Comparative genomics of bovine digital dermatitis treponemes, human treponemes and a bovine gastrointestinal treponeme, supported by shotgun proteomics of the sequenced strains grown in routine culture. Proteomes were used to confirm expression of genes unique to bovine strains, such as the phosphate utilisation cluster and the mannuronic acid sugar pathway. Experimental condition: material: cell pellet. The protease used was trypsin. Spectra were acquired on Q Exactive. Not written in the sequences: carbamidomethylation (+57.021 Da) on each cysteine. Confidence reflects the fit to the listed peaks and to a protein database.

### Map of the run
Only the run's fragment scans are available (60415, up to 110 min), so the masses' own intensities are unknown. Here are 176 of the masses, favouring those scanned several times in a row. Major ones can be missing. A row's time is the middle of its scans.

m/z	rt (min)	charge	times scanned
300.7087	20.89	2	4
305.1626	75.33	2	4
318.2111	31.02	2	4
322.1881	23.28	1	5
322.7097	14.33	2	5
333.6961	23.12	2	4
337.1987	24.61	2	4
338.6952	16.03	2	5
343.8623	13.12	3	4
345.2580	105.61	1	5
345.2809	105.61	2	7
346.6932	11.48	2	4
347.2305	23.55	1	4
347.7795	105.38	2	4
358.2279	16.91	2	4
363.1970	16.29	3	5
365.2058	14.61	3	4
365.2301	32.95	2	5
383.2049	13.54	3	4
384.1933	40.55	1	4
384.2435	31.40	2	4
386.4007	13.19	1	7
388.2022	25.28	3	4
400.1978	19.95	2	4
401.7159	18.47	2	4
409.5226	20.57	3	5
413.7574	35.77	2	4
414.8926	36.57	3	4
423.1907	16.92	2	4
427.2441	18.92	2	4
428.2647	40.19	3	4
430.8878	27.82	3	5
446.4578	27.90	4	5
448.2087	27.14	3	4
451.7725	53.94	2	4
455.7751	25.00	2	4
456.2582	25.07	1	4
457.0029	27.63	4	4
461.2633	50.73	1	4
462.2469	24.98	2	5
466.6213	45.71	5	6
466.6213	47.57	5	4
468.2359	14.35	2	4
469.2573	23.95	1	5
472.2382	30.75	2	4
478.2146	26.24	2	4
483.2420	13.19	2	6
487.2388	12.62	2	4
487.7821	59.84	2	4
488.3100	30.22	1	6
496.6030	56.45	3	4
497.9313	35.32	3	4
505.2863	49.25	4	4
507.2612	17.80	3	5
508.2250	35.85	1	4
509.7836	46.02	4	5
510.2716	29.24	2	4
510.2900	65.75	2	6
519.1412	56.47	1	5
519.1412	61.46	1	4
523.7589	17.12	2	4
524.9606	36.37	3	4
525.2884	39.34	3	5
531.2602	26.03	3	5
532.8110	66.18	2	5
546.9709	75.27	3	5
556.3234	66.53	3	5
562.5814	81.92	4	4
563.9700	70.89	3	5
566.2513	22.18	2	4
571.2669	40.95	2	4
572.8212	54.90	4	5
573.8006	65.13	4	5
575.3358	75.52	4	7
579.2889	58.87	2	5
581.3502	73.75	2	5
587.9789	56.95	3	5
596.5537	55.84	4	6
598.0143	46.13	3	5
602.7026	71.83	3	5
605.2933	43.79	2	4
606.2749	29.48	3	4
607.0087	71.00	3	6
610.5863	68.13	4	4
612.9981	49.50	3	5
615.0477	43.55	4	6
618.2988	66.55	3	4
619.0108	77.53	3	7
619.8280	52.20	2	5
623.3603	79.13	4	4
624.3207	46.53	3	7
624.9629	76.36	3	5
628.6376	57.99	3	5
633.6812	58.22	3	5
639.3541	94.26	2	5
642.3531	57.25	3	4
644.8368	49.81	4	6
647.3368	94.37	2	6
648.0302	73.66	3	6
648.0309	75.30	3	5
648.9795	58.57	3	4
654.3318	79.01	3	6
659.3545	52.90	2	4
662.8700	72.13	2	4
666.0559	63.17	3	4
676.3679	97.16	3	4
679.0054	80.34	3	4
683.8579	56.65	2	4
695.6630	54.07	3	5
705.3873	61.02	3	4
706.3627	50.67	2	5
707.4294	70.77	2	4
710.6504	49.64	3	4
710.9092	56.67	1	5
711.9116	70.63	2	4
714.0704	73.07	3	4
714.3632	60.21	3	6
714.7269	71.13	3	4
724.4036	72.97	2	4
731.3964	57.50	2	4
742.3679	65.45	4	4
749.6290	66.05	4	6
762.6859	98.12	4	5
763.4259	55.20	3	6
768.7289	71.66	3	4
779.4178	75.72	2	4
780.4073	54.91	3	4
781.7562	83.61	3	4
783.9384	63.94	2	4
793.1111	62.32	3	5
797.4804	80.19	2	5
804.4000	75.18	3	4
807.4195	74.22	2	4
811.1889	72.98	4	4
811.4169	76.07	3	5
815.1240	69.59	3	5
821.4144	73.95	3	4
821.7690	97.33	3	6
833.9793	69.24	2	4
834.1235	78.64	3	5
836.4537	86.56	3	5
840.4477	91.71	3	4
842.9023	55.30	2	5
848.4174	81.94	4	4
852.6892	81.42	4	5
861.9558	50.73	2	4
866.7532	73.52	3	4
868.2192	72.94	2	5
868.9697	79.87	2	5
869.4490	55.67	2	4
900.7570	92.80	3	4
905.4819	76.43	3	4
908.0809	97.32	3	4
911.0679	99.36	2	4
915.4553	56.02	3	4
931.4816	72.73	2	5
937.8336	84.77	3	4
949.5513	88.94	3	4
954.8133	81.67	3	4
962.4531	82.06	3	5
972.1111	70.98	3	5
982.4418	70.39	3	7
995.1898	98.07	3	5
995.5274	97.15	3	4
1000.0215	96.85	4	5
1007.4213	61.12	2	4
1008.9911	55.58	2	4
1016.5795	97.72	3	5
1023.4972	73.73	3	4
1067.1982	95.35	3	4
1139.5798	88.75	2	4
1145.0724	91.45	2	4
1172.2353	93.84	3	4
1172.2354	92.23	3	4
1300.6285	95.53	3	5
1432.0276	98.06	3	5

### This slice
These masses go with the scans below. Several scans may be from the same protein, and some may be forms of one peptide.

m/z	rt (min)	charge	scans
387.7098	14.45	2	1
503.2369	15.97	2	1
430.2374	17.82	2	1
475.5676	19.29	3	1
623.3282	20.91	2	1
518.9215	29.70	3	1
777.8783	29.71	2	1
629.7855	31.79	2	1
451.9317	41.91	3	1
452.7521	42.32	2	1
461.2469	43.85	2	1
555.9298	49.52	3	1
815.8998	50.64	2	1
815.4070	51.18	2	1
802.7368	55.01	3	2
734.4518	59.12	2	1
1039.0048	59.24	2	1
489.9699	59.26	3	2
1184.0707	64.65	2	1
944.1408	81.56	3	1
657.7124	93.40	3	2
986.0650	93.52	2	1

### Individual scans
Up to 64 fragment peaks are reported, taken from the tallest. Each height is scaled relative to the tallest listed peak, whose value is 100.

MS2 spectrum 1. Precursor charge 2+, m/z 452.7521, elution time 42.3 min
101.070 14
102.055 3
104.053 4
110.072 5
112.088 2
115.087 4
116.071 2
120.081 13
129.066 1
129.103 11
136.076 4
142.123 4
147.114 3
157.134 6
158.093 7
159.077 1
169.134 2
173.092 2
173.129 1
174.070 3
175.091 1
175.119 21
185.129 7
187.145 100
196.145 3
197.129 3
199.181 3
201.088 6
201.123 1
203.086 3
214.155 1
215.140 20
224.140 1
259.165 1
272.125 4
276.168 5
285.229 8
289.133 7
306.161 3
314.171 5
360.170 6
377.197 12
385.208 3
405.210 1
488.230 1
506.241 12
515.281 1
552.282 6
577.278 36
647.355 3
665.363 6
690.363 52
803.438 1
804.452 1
Peak identities: 175.12 is y1 | 306.16 is y2 | 377.20 is y3 | 506.24 is y4 | 577.28 is y5 | 690.36 is y6 | 215.14 is b2 | 158.09 is y1-NH3 | 289.13 is y2-NH3 | 360.17 is y3-NH3 | 488.23 is y4-H2O | 197.13 is b2-H2O | 187.15 is a2 | 157.13 is int(LA-CO) | 173.09 is int(AE-CO) | 175.09 is int(AM-CO) | 185.13 is int(LA) | 201.09 is int(AE) | 203.09 is int(AM) | 272.13 is int(AEA) | 314.17 is int(LAE) | 385.21 is int(LAEA) | 102.06 is immonium E | 104.05 is immonium M | 112.09 is immonium R-NH3
Potential peptides:
- TLLAEAMR - almost certain

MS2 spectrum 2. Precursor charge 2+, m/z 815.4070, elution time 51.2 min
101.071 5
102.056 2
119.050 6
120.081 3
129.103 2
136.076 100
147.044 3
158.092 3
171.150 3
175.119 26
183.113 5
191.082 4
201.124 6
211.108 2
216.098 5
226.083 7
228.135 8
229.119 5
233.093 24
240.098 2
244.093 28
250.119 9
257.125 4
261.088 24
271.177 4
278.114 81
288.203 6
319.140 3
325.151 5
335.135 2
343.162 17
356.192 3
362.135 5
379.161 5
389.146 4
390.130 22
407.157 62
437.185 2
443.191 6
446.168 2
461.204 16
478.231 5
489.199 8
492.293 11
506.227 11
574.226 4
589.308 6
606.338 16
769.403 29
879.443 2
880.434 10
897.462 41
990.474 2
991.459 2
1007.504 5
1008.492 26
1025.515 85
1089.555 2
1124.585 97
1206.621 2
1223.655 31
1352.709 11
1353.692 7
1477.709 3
Peak identities: 175.12 is y1 | 288.20 is y2 | 492.29 is y4 | 606.34 is y5 | 769.40 is y6 | 897.46 is y7 | 1025.52 is y8 | 1124.59 is y9 | 1223.66 is y10 | 1352.71 is y11 | 278.11 is b2 | 407.16 is b3 | 506.23 is b4 | 158.09 is y1-NH3 | 271.18 is y2-NH3 | 589.31 is y5-NH3 | 880.43 is y7-NH3 | 1008.49 is y8-NH3 | 1206.62 is y10-NH3 | 261.09 is b2-NH3 | 389.15 is b3-H2O | 390.13 is b3-NH3 | 489.20 is b4-NH3 | 250.12 is a2 | 379.16 is a3 | 478.23 is a4 | 201.12 is int(EV-CO) | 211.11 is int(EV-H2O) | 216.10 is int(NE-CO) | 226.08 is int(NE-H2O) | 228.14 is int(VQ) | 229.12 is int(EV) | 244.09 is int(NE) | 257.13 is int(QQ) | 319.14 is int(NGF) | 325.15 is int(NEV-H2O) | 335.14 is int(YNG) | 343.16 is int(NEV) | 356.19 is int(VQQ) | 101.07 is immonium Q | 102.06 is immonium E | 120.08 is immonium F | 136.08 is immonium Y
Potential peptides:
- YNEVVQQYNGFIR - almost certain

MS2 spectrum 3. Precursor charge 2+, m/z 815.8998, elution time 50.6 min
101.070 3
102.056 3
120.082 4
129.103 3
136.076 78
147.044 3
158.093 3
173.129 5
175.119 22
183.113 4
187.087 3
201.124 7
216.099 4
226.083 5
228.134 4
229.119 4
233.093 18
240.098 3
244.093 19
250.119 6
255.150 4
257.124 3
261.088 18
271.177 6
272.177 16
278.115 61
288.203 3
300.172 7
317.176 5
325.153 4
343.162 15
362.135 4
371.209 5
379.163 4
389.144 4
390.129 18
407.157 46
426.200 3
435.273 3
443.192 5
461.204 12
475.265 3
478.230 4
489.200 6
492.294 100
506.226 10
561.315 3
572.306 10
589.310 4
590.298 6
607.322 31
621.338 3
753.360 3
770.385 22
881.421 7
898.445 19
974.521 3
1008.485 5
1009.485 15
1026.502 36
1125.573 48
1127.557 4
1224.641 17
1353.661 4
Against scan 2, the neutral mass is about 0.99 Da heavier. Recurring here: that scan's b2, b3, b4, y1, y2 and y4. Shifted by that mass: that scan's y5 to 607.32, y6 to 770.39, y7 to 898.45, y8 to 1026.50, y9 to 1125.57.
Peak identities: 175.12 is y1 | 288.20 is y2 | 435.27 is y3 | 492.29 is y4 | 607.32 is y5 | 770.39 is y6 | 898.45 is y7 | 1026.50 is y8 | 1125.57 is y9 | 1224.64 is y10 | 278.12 is b2 | 407.16 is b3 | 506.23 is b4 | 158.09 is y1-NH3 | 271.18 is y2-NH3 | 475.27 is y4-NH3 | 590.30 is y5-NH3 | 753.36 is y6-NH3 | 881.42 is y7-NH3 | 1009.49 is y8-NH3 | 261.09 is b2-NH3 | 389.14 is b3-H2O | 390.13 is b3-NH3 | 489.20 is b4-NH3 | 250.12 is a2 | 379.16 is a3 | 478.23 is a4 | 201.12 is int(EV-CO) | 216.10 is int(NE-CO) | 226.08 is int(NE-H2O) | 228.13 is int(VQ) | 229.12 is int(EV) | 244.09 is int(NE) | 257.12 is int(QQ) | 325.15 is int(NEV-H2O) | 343.16 is int(NEV) | 101.07 is immonium Q | 102.06 is immonium E | 120.08 is immonium F | 136.08 is immonium Y
Potential peptides:
- YNEVVQQYN[Deamidated]GFIR - almost certain

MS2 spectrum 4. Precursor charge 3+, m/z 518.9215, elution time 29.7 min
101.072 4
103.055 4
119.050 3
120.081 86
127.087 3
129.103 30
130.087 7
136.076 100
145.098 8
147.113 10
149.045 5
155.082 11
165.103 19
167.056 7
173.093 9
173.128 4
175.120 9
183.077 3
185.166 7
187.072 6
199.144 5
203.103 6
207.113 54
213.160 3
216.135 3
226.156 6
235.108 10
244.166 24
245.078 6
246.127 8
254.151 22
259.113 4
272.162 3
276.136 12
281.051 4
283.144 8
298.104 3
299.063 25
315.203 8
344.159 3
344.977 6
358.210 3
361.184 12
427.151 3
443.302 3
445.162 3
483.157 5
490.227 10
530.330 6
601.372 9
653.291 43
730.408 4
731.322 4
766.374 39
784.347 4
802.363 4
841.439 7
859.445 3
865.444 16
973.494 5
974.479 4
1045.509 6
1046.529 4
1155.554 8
Peak identities: 147.11 is y1 | 244.17 is y2 | 315.20 is y3 | 443.30 is y4 | 530.33 is y5 | 601.37 is y6 | 730.41 is y7 | 859.45 is y8 | 974.48 is y9 | 1045.51 is y10 | 235.11 is b2 | 129.10 is y1-H2O | 130.09 is y1-NH3 | 226.16 is y2-H2O | 841.44 is y8-H2O | 1155.55 is y11-H2O | 207.11 is a2 | 187.07 is int(AD) | 216.14 is int(SK) | 245.08 is int(DE) | 276.14 is int(FQ) | 358.21 is int(ASKA) | 101.07 is immonium Q | 120.08 is immonium F | 136.08 is immonium Y
Potential peptides:
- AYFQADEEASKAPK - almost certain

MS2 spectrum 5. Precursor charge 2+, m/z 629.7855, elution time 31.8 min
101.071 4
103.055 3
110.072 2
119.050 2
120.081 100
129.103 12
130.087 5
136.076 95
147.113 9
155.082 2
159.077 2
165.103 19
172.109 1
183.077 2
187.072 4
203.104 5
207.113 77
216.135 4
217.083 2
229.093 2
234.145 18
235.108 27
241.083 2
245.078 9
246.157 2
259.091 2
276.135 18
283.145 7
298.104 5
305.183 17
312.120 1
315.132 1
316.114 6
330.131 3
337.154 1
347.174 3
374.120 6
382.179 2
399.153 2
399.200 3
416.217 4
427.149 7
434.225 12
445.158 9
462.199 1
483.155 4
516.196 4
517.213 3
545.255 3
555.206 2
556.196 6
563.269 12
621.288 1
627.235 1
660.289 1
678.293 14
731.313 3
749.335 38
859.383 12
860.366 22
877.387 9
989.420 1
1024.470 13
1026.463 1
Relative to scan 4, this peptide measures about 296.19 Da lighter. The peaks in common include that scan's b2 and y1. Shifted by that mass: scan 4's y5 to 234.15 (y2 here), y6 to 305.18 (y3 here), y7 to 434.23 (y4 here), y8 to 563.27 (y5 here), y9 to 678.29 (y6 here).
Peak identities: 147.11 is y1 | 234.15 is y2 | 305.18 is y3 | 434.23 is y4 | 563.27 is y5 | 678.29 is y6 | 749.34 is y7 | 877.39 is y8 | 1024.47 is y9 | 235.11 is b2 | 382.18 is b3 | 129.10 is y1-H2O | 130.09 is y1-NH3 | 216.14 is y2-H2O | 416.22 is y4-H2O | 545.26 is y5-H2O | 660.29 is y6-H2O | 731.31 is y7-H2O | 859.38 is y8-H2O | 860.37 is y8-NH3 | 207.11 is a2 | 159.08 is int(AS) | 187.07 is int(AD) | 217.08 is int(DE-CO) | 241.08 is int(EE-H2O) | 245.08 is int(DE) | 259.09 is int(EE) | 276.14 is int(FQ) | 298.10 is int(ADE-H2O) | 312.12 is int(EEA-H2O) | 315.13 is int(QAD) | 316.11 is int(ADE) | 330.13 is int(EEA) | 347.17 is int(FQA) | 374.12 is int(DEE) | 445.16 is int(ADEE) | 462.20 is int(FQAD) | 101.07 is immonium Q | 120.08 is immonium F | 136.08 is immonium Y
Potential peptides:
- AYFQADEEASK - almost certain

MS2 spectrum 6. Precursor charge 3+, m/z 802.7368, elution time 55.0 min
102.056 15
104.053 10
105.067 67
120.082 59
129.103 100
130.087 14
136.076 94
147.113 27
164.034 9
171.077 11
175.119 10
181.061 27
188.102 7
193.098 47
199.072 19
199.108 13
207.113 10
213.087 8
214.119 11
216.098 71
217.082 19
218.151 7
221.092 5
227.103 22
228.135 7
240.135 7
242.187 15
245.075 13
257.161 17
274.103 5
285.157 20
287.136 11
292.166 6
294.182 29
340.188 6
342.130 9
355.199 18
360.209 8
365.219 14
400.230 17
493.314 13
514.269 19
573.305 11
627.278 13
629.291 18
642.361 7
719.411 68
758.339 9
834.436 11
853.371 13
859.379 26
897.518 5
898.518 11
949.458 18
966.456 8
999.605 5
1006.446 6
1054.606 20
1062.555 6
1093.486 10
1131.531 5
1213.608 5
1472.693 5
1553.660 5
Peak identities: 147.11 is y1 | 218.15 is y2 | 365.22 is y3 | 493.31 is y4 | 719.41 is y6 | 360.21 is y6++ | 834.44 is y7 | 949.46 is y8 | 1062.56 is y9 | 216.10 is b2 | 287.14 is b3 | 1213.61 is b12 | 129.10 is y1-H2O | 130.09 is y1-NH3 | 199.07 is b2-NH3 | 188.10 is a2 | 214.12 is int(GGV) | 285.16 is int(AGGV) | 342.13 is int(DPE) | 355.20 is int(PEK) | 573.31 is int(PEKFA) | 102.06 is immonium E | 104.05 is immonium M | 120.08 is immonium F
Potential peptides:
- SQAGGVIKIDEDMLDDPEKFAK - almost certain
Apparently also in the isolation window: GYYKDPELTDESFTEDGYFK (3+, m/z 802.02): 221.09 is b2 | 294.18 is y2 | 514.27 is y4 | 627.28 is b5 | 629.29 is y5 | 758.34 is y6 | 853.37 is b7 | 966.46 is b8 | 1093.49 is y9

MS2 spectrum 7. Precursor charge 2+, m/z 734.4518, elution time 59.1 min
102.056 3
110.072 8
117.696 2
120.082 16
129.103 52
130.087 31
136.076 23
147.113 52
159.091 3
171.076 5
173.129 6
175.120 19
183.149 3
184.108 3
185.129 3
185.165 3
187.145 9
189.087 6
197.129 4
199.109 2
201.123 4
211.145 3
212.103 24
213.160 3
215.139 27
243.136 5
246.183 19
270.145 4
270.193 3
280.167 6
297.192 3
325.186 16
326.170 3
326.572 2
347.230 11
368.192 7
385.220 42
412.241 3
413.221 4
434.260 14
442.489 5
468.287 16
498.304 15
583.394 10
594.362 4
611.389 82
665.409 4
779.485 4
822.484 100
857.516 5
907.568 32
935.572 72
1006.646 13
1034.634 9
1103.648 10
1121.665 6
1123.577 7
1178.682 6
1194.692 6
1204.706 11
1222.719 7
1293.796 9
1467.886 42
Peak identities: 147.11 is y1 | 246.18 is y2 | 347.23 is y3 | 434.26 is y4 | 857.52 is y8 | 270.19 is b2 | 385.22 is b3 | 498.30 is b4 | 611.39 is b5 | 822.48 is b7 | 935.57 is b8 | 468.29 is b8++ | 1034.63 is b9 | 1121.67 is b10 | 1222.72 is b11 | 129.10 is y1-H2O | 130.09 is y1-NH3 | 368.19 is b3-NH3 | 594.36 is b5-NH3 | 1204.71 is b11-H2O | 583.39 is a5 | 907.57 is a8 | 1006.65 is a9 | 1467.89 is prec | 171.08 is int(ST-H2O) | 173.13 is int(TV-CO) | 183.15 is int(IP-CO) | 184.11 is int(PN-CO) | 185.17 is int(LV-CO) | 189.09 is int(ST) | 201.12 is int(TV) | 211.15 is int(IP) | 212.10 is int(PN) | 213.16 is int(LV) | 325.19 is int(IPN)
Potential peptides:
- RLDLIPNLVSTVK - almost certain

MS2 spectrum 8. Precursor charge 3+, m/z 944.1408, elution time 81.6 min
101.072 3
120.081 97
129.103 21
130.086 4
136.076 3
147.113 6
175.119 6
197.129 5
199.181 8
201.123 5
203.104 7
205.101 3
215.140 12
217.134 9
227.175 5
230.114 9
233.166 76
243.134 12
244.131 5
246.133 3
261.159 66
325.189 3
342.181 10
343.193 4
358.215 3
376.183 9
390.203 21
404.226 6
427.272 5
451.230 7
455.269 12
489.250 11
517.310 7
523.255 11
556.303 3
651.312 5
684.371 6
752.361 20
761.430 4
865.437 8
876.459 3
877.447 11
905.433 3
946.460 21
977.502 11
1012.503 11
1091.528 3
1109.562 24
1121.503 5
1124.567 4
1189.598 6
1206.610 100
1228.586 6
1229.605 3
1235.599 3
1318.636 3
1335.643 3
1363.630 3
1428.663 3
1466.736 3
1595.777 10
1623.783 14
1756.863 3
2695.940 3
Peak identities: none
Potential peptides: no reliable match

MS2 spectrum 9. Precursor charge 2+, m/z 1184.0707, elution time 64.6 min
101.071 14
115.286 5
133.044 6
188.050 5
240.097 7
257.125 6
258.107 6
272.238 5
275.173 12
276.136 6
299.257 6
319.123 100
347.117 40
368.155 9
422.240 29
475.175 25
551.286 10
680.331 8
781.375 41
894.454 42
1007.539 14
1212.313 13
Peak identities: 275.17 is y2 | 422.24 is y3 | 551.29 is y4 | 680.33 is y5 | 781.38 is y6 | 894.45 is y7 | 1007.54 is y8 | 347.12 is b2 | 475.18 is b3 | 133.04 is a1 | 319.12 is a2 | 240.10 is int(EQ-H2O) | 257.13 is int(QQ) | 258.11 is int(EQ) | 276.14 is int(FQ) | 101.07 is immonium Q
Potential peptides:
- CWQSLTAEQQQILTEEFQK - almost certain

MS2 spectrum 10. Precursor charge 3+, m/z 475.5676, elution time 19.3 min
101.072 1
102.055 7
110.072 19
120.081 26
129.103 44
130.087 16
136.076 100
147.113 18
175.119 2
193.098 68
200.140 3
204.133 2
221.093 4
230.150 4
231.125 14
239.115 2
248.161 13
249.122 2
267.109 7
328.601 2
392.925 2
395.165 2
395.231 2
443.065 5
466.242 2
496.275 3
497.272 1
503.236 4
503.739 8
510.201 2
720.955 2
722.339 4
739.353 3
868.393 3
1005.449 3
Peak identities: 147.11 is y1 | 248.16 is y2 | 395.23 is y3 | 496.28 is y4 | 739.35 is y6 | 868.39 is y7 | 1005.45 is y8 | 503.24 is y8++ | 221.09 is b2 | 129.10 is y1-H2O | 130.09 is y1-NH3 | 230.15 is y2-H2O | 722.34 is y6-NH3 | 193.10 is a2 | 200.14 is int(AK) | 239.12 is int(HE-CO) | 249.12 is int(TF) | 267.11 is int(HE) | 395.17 is int(HEQ) | 466.24 is int(AKHE) | 101.07 is immonium Q | 102.06 is immonium E | 110.07 is immonium H | 120.08 is immonium F | 136.08 is immonium Y
Potential peptides:
- GYAKHEQDTFTK - almost certain

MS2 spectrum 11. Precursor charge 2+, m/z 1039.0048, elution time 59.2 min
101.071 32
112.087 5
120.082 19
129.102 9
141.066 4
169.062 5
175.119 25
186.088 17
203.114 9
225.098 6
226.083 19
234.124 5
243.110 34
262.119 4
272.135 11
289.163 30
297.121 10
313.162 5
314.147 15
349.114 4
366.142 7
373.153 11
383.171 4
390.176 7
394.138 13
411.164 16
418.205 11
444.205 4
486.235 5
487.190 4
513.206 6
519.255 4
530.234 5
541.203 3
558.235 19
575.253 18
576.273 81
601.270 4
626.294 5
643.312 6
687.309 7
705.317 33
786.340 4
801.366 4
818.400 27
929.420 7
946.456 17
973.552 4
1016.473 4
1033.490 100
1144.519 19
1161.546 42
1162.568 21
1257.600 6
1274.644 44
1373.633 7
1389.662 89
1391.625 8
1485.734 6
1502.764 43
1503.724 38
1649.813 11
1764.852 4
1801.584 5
Peak identities: 175.12 is y1 | 289.16 is y2 | 418.21 is y3 | 519.26 is y4 | 576.27 is y5 | 705.32 is y6 | 818.40 is y7 | 946.46 is y8 | 1033.49 is y9 | 1161.55 is y10 | 1274.64 is y11 | 1389.66 is y12 | 1649.81 is y14 | 186.09 is b2 | 314.15 is b3 | 575.25 is b5 | 272.14 is y2-NH3 | 687.31 is y6-H2O | 1016.47 is y9-NH3 | 1144.52 is y10-NH3 | 1257.60 is y11-NH3 | 169.06 is b2-NH3 | 297.12 is b3-NH3 | 411.16 is b4-NH3 | 558.24 is b5-NH3 | 786.34 is b7-NH3 | 234.12 is int(NF-CO) | 243.11 is int(NQ) | 262.12 is int(NF) | 390.18 is int(QNF) | 101.07 is immonium Q | 112.09 is immonium R-NH3 | 120.08 is immonium F
Potential peptides:
- ANQNFLDLQSQLEGTENR - almost certain

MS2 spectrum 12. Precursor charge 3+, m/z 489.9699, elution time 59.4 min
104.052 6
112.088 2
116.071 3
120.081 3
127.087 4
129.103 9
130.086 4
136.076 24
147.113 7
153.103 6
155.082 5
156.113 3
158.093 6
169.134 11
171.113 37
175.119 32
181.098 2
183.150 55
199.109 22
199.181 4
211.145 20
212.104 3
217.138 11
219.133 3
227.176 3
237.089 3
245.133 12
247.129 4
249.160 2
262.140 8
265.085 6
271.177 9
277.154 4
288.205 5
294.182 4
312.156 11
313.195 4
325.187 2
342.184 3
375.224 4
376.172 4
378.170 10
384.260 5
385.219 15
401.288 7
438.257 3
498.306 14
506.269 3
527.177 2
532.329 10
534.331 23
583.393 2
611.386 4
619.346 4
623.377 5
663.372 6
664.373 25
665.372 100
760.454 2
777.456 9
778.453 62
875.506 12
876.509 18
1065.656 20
The same neutral mass as scan 7, at another charge and at about the same time. The peaks in common include that scan's b3, b4, b5 and y1.
Peak identities: 147.11 is y1 | 760.45 is y7 | 385.22 is b3 | 498.31 is b4 | 611.39 is b5 | 129.10 is y1-H2O | 130.09 is y1-NH3 | 1065.66 is y10-H2O | 127.09 is b2-NH3++ | 583.39 is a5 | 112.09 is immonium R-NH3
Potential peptides:
- RLDLIPNLVSTVK - highly likely

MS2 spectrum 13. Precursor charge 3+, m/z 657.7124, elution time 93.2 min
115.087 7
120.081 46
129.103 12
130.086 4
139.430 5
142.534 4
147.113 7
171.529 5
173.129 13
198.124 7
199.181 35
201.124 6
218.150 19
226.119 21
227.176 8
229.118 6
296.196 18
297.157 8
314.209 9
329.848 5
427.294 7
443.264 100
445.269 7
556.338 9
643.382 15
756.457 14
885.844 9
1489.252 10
Peak identities: 147.11 is y1 | 218.15 is y2 | 443.26 is y4 | 556.34 is y5 | 643.38 is y6 | 756.46 is y7 | 227.18 is b2 | 314.21 is b3 | 427.29 is b4 | 129.10 is y1-H2O | 130.09 is y1-NH3 | 201.12 is y2-NH3 | 296.20 is b3-H2O | 199.18 is a2 | 198.12 is int(PQ-CO) | 226.12 is int(PQ) | 229.12 is int(DL) | 297.16 is int(PQA) | 120.08 is immonium F
Potential peptides:
- LLSLINDFADLLSLPQAK - almost certain

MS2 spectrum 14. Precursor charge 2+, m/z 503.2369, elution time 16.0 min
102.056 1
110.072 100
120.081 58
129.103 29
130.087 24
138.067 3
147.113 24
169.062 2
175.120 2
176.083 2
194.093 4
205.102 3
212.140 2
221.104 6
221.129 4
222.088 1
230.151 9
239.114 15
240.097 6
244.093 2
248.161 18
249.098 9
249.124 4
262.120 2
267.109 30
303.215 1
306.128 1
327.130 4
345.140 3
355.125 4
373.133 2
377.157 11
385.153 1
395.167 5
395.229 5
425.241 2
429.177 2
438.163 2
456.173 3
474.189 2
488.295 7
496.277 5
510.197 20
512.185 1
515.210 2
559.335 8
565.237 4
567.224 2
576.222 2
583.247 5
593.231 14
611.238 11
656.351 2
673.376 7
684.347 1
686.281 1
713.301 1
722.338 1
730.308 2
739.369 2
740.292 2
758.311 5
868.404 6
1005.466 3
Against scan 10, this peptide measures about 419.22 Da lighter. Shared peaks include scan 10's y1, y2, y3, y4, y6 and y7.
Peak identities: 147.11 is y1 | 248.16 is y2 | 395.23 is y3 | 496.28 is y4 | 739.37 is y6 | 868.40 is y7 | 267.11 is b2 | 395.17 is b3 | 510.20 is b4 | 611.24 is b5 | 306.13 is b5++ | 758.31 is b6 | 129.10 is y1-H2O | 130.09 is y1-NH3 | 230.15 is y2-H2O | 722.34 is y6-NH3 | 249.10 is b2-H2O | 377.16 is b3-H2O | 593.23 is b5-H2O | 740.29 is b6-H2O | 239.11 is a2 | 583.25 is a5 | 1005.47 is prec | 221.13 is int(TF-CO) | 244.09 is int(QD) | 249.12 is int(TF) | 327.13 is int(QDT-H2O) | 345.14 is int(QDT) | 102.06 is immonium E | 110.07 is immonium H | 120.08 is immonium F
Potential peptides:
- HEQDTFTK - almost certain

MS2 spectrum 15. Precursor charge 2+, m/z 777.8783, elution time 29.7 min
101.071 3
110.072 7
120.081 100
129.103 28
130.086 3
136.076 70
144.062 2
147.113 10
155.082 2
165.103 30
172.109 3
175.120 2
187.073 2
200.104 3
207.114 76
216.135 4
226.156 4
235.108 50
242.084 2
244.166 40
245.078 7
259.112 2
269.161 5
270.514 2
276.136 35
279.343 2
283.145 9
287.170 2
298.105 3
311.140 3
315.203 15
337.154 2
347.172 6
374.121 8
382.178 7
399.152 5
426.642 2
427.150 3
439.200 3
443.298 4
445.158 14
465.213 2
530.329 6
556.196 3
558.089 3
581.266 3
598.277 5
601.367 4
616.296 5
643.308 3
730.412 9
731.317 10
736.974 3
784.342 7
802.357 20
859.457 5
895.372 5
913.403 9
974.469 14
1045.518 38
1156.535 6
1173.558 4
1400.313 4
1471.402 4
Same neutral mass as scan 4, at another charge and at about the same time. Recurring here: scan 4's y3, y4, y5, y6, y7, y8, y9 and y10.
Peak identities: 147.11 is y1 | 244.17 is y2 | 315.20 is y3 | 443.30 is y4 | 530.33 is y5 | 601.37 is y6 | 730.41 is y7 | 859.46 is y8 | 974.47 is y9 | 1045.52 is y10 | 235.11 is b2 | 382.18 is b3 | 581.27 is b5 | 129.10 is y1-H2O | 130.09 is y1-NH3 | 226.16 is y2-H2O | 1156.54 is y11-NH3 | 207.11 is a2 | 172.11 is int(QA-CO) | 187.07 is int(AD) | 200.10 is int(QA) | 216.14 is int(SK) | 245.08 is int(DE) | 269.16 is int(ASK-H2O) | 276.14 is int(FQ) | 283.15 is int(YF-CO) | 287.17 is int(ASK) | 311.14 is int(YF) | 347.17 is int(FQA) | 374.12 is int(DEE) | 439.20 is int(YFQ) | 445.16 is int(ADEE) | 101.07 is immonium Q | 120.08 is immonium F | 136.08 is immonium Y
Potential peptides:
- AYFQADEEASKAPK - almost certain

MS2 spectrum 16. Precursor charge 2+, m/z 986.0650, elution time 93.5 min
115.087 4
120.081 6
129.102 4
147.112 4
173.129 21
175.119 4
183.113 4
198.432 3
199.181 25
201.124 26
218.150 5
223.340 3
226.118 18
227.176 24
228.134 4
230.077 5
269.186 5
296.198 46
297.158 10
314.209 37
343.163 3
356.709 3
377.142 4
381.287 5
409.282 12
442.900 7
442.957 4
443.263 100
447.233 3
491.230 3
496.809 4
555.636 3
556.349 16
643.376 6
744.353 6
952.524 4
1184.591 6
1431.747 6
Same neutral mass as scan 13, at another charge and at about the same time. Shared peaks include scan 13's b2, b3, y1, y2, y4, y5 and y6.
Peak identities: 147.11 is y1 | 218.15 is y2 | 443.26 is y4 | 556.35 is y5 | 643.38 is y6 | 1431.75 is y13 | 227.18 is b2 | 314.21 is b3 | 129.10 is y1-H2O | 201.12 is y2-NH3 | 296.20 is b3-H2O | 409.28 is b4-H2O | 199.18 is a2 | 226.12 is int(PQ) | 228.13 is int(IN) | 230.08 is int(ND) | 297.16 is int(PQA) | 343.16 is int(IND) | 120.08 is immonium F
Potential peptides:
- LLSLINDFADLLSLPQAK - highly likely

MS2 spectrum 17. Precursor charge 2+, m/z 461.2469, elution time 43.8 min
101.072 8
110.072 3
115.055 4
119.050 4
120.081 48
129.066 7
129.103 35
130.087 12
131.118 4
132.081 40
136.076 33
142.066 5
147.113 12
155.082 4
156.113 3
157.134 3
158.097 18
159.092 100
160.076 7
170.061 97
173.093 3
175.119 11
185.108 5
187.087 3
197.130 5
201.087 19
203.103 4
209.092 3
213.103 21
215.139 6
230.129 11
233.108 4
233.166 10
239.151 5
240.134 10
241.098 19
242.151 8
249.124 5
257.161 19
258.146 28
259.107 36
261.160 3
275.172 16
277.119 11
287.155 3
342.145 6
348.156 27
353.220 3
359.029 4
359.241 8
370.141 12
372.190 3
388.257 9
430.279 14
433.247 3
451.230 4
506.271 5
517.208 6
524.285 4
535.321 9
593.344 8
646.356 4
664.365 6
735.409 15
Peak identities: 147.11 is y1 | 275.17 is y2 | 388.26 is y3 | 535.32 is y4 | 664.37 is y5 | 735.41 is y6 | 129.10 is y1-H2O | 130.09 is y1-NH3 | 257.16 is y2-H2O | 258.15 is y2-NH3 | 646.36 is y5-H2O | 230.13 is a2 | 348.16 is int(AEF) | 101.07 is immonium Q | 120.08 is immonium F | 159.09 is immonium W
Potential peptides:
- WAEFIQK - almost certain

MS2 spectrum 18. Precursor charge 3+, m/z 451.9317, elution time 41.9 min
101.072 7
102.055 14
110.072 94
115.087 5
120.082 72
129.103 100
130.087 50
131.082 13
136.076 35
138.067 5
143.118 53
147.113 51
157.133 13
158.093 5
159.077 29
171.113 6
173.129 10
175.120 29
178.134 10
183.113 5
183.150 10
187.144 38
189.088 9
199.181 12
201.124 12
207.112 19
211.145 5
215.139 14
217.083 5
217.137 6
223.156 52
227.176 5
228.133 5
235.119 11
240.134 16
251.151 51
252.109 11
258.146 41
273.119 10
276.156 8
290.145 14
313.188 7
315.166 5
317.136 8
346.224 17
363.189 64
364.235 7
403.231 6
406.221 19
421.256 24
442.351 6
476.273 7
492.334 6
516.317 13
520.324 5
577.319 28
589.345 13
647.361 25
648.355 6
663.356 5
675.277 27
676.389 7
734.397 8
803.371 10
Peak identities: 147.11 is y1 | 276.16 is y2 | 363.19 is y3 | 476.27 is y4 | 577.32 is y5 | 676.39 is y6 | 251.15 is b2 | 364.24 is b3 | 421.26 is b4 | 520.32 is b5 | 129.10 is y1-H2O | 130.09 is y1-NH3 | 258.15 is y2-H2O | 346.22 is b3-H2O | 589.35 is b6-H2O | 223.16 is a2 | 131.08 is int(SA-CO) | 143.12 is int(LG-CO) | 159.08 is int(SA) | 171.11 is int(LG) | 173.13 is int(VT-CO) | 183.11 is int(VT-H2O) | 187.14 is int(TI-CO) | 189.09 is int(SE-CO) | 199.18 is int(LL-CO) | 201.12 is int(VT) | 215.14 is int(TI) | 217.08 is int(SE) | 227.18 is int(LL) | 315.17 is int(GVSA) | 102.06 is immonium E | 110.07 is immonium H
Potential peptides:
- HLLGVSAVTISEK - almost certain

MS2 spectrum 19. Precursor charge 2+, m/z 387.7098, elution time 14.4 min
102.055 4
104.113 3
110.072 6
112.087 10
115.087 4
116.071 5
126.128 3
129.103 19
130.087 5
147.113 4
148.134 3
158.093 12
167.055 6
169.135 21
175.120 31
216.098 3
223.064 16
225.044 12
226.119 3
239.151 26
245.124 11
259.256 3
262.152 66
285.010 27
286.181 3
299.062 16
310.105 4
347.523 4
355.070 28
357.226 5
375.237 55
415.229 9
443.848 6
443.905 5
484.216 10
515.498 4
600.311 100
Peak identities: 175.12 is y1 | 262.15 is y2 | 375.24 is y3 | 216.10 is b2 | 158.09 is y1-NH3 | 245.12 is y2-NH3 | 357.23 is y3-H2O | 112.09 is immonium R-NH3
Potential peptides:
- TNPSISR - about even

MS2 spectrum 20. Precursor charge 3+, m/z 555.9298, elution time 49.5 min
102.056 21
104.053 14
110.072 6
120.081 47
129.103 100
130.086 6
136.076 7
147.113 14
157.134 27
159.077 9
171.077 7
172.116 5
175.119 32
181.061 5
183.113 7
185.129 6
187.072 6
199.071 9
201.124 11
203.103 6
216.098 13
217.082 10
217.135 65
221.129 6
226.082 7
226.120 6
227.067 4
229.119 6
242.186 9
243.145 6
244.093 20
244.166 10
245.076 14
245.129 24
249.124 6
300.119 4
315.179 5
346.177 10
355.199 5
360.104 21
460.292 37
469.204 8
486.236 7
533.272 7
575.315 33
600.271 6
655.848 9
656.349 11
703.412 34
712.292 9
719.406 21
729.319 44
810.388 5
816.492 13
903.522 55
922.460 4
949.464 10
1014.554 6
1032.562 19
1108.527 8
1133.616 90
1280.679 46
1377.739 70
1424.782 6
Relative to scan 6, the neutral mass is about 740.42 Da lighter. The peaks in common include scan 6's y1, y6 and y8.
Peak identities: 147.11 is y1 | 183.11 is y3++ | 719.41 is y6 | 949.46 is y8 | 229.12 is b2 | 129.10 is y1-H2O | 130.09 is y1-NH3 | 201.12 is a2 | 102.06 is immonium E | 104.05 is immonium M | 120.08 is immonium F
Potential peptides:
- IDEDMLDDPEKFAK - highly likely
Apparently also in the isolation window: NENKNELPFTESLKDTIAR (4+, m/z 555.54): 175.12 is y1 | 244.09 is b2 | 575.32 is y5 | 600.27 is b5 | 703.41 is y6 | 729.32 is b6 | 816.49 is y7 | 903.52 is y8 | 1133.62 is y10 | 1280.68 is y11 | 1377.74 is y12

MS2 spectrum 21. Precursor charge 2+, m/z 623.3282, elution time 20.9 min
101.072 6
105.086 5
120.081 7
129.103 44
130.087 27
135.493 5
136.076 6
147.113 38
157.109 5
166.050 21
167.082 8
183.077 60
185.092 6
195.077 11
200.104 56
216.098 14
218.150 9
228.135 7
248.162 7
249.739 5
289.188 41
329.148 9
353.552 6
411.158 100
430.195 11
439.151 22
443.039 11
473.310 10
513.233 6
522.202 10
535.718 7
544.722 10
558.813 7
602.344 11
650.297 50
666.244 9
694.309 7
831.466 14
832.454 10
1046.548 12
Peak identities: 147.11 is y1 | 218.15 is y2 | 289.19 is y3 | 473.31 is y5 | 602.34 is y6 | 831.47 is y8 | 1046.55 is y10 | 200.10 is b2 | 129.10 is y1-H2O | 130.09 is y1-NH3 | 183.08 is b2-NH3 | 329.15 is int(QEA) | 430.20 is int(TQEA) | 101.07 is immonium Q
Potential peptides:
- AQNTTQEAIAAK - almost certain

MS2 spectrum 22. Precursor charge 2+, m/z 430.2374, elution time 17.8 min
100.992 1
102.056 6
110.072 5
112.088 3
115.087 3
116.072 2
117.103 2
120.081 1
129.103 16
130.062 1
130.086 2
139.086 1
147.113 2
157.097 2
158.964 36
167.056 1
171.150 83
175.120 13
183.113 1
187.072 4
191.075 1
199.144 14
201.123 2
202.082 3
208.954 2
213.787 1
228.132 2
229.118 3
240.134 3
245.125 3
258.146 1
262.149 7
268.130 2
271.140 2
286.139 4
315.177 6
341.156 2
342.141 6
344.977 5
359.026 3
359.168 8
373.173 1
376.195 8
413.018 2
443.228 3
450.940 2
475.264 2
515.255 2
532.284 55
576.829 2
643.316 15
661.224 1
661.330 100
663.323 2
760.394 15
Peak identities: 175.12 is y1 | 262.15 is y2 | 376.20 is y3 | 475.26 is y4 | 532.28 is y5 | 661.33 is y6 | 760.39 is y7 | 199.14 is b2 | 245.13 is y2-NH3 | 359.17 is y3-NH3 | 515.26 is y5-NH3 | 643.32 is y6-H2O | 171.15 is a2 | 129.10 is int(GV-CO) | 157.10 is int(GV) | 187.07 is int(EG) | 201.12 is int(VE-CO) | 202.08 is int(NS) | 229.12 is int(VE) | 268.13 is int(VEG-H2O) | 271.14 is int(GVN) | 286.14 is int(VEG) | 102.06 is immonium E | 112.09 is immonium R-NH3
Potential peptides:
- VVEGVNSR - almost certain

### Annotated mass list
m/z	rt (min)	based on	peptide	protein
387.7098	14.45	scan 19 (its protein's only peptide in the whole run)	TNPSISR (only a guess)	Ig-like domain-containing protein (A0A1H9HY74), if the peptide is right (rests on one peptide)
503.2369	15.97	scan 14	HEQDTFTK	lemA
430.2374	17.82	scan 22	VVEGVNSR	Bacterial extracellular solute-binding protein, family 7 (A0A0B7GRG4)
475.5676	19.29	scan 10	GYAKHEQDTFTK	lemA
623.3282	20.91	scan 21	AQNTTQEAIAAK	a variant or close relative of DNA-binding helix-turn-helix protein (A0A0B7GUX6)
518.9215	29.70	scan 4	AYFQADEEASKAPK	lemA
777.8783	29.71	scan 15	AYFQADEEASKAPK	lemA
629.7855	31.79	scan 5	AYFQADEEASK	lemA
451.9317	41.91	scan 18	HLLGVSAVTISEK	Bacterial extracellular solute-binding protein, family 7 (A0A0B7GRG4)
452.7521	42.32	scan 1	TLLAEAMR	DNA-binding helix-turn-helix protein (A0A0B7GUX6)
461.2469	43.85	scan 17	WAEFIQK	Bacteriohemerythrin (A0A0B7GXH7)
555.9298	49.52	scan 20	IDEDMLDDPEKFAK	lemA
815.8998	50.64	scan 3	YNEVVQQYN[Deamidated]GFIR	lemA
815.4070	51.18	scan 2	YNEVVQQYNGFIR	lemA
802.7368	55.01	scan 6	SQAGGVIKIDEDMLDDPEKFAK	lemA
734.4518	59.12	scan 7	RLDLIPNLVSTVK	lemA
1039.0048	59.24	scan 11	ANQNFLDLQSQLEGTENR	lemA
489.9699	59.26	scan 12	RLDLIPNLVSTVK	lemA
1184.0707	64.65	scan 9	CWQSLTAEQQQILTEEFQK	Bacterial extracellular solute-binding protein, family 7 (A0A0B7GRG4)
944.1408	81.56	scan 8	unknown	-
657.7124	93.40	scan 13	LLSLINDFADLLSLPQAK	Bacteriohemerythrin (A0A0B7GXH7)
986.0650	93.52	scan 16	LLSLINDFADLLSLPQAK	Bacteriohemerythrin (A0A0B7GXH7)

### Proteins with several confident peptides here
- Scans 1 and 21: 2 peptides of DNA-binding helix-turn-helix protein (TPHV1_10139, A0A0B7GUX6, Treponema phagedenis) or of its close relatives.
- Scans 2, 3, 4, 5, 6, 7, 10, 11, 12, 14, 15 and 20: 9 peptides of LemA family protein (lemA, A0A0B7H0X4, Treponema phagedenis). These scans cover residues 54-78, 84-105, 132-149, 157-169 and 186-199 of its 202 residues.
- Scans 9, 18 and 22: 3 peptides of Bacterial extracellular solute-binding protein, family 7 (FUT82_13075, A0A0B7GRG4, Treponema phagedenis). These scans cover residues 55-62 and 240-271 of its 341 residues.
- Scans 13, 16 and 17: 2 peptides of Bacteriohemerythrin (FUT82_15300, A0A0B7GXH7, Treponema phagedenis). These scans cover residues 27-44 and 130-136 of its 143 residues.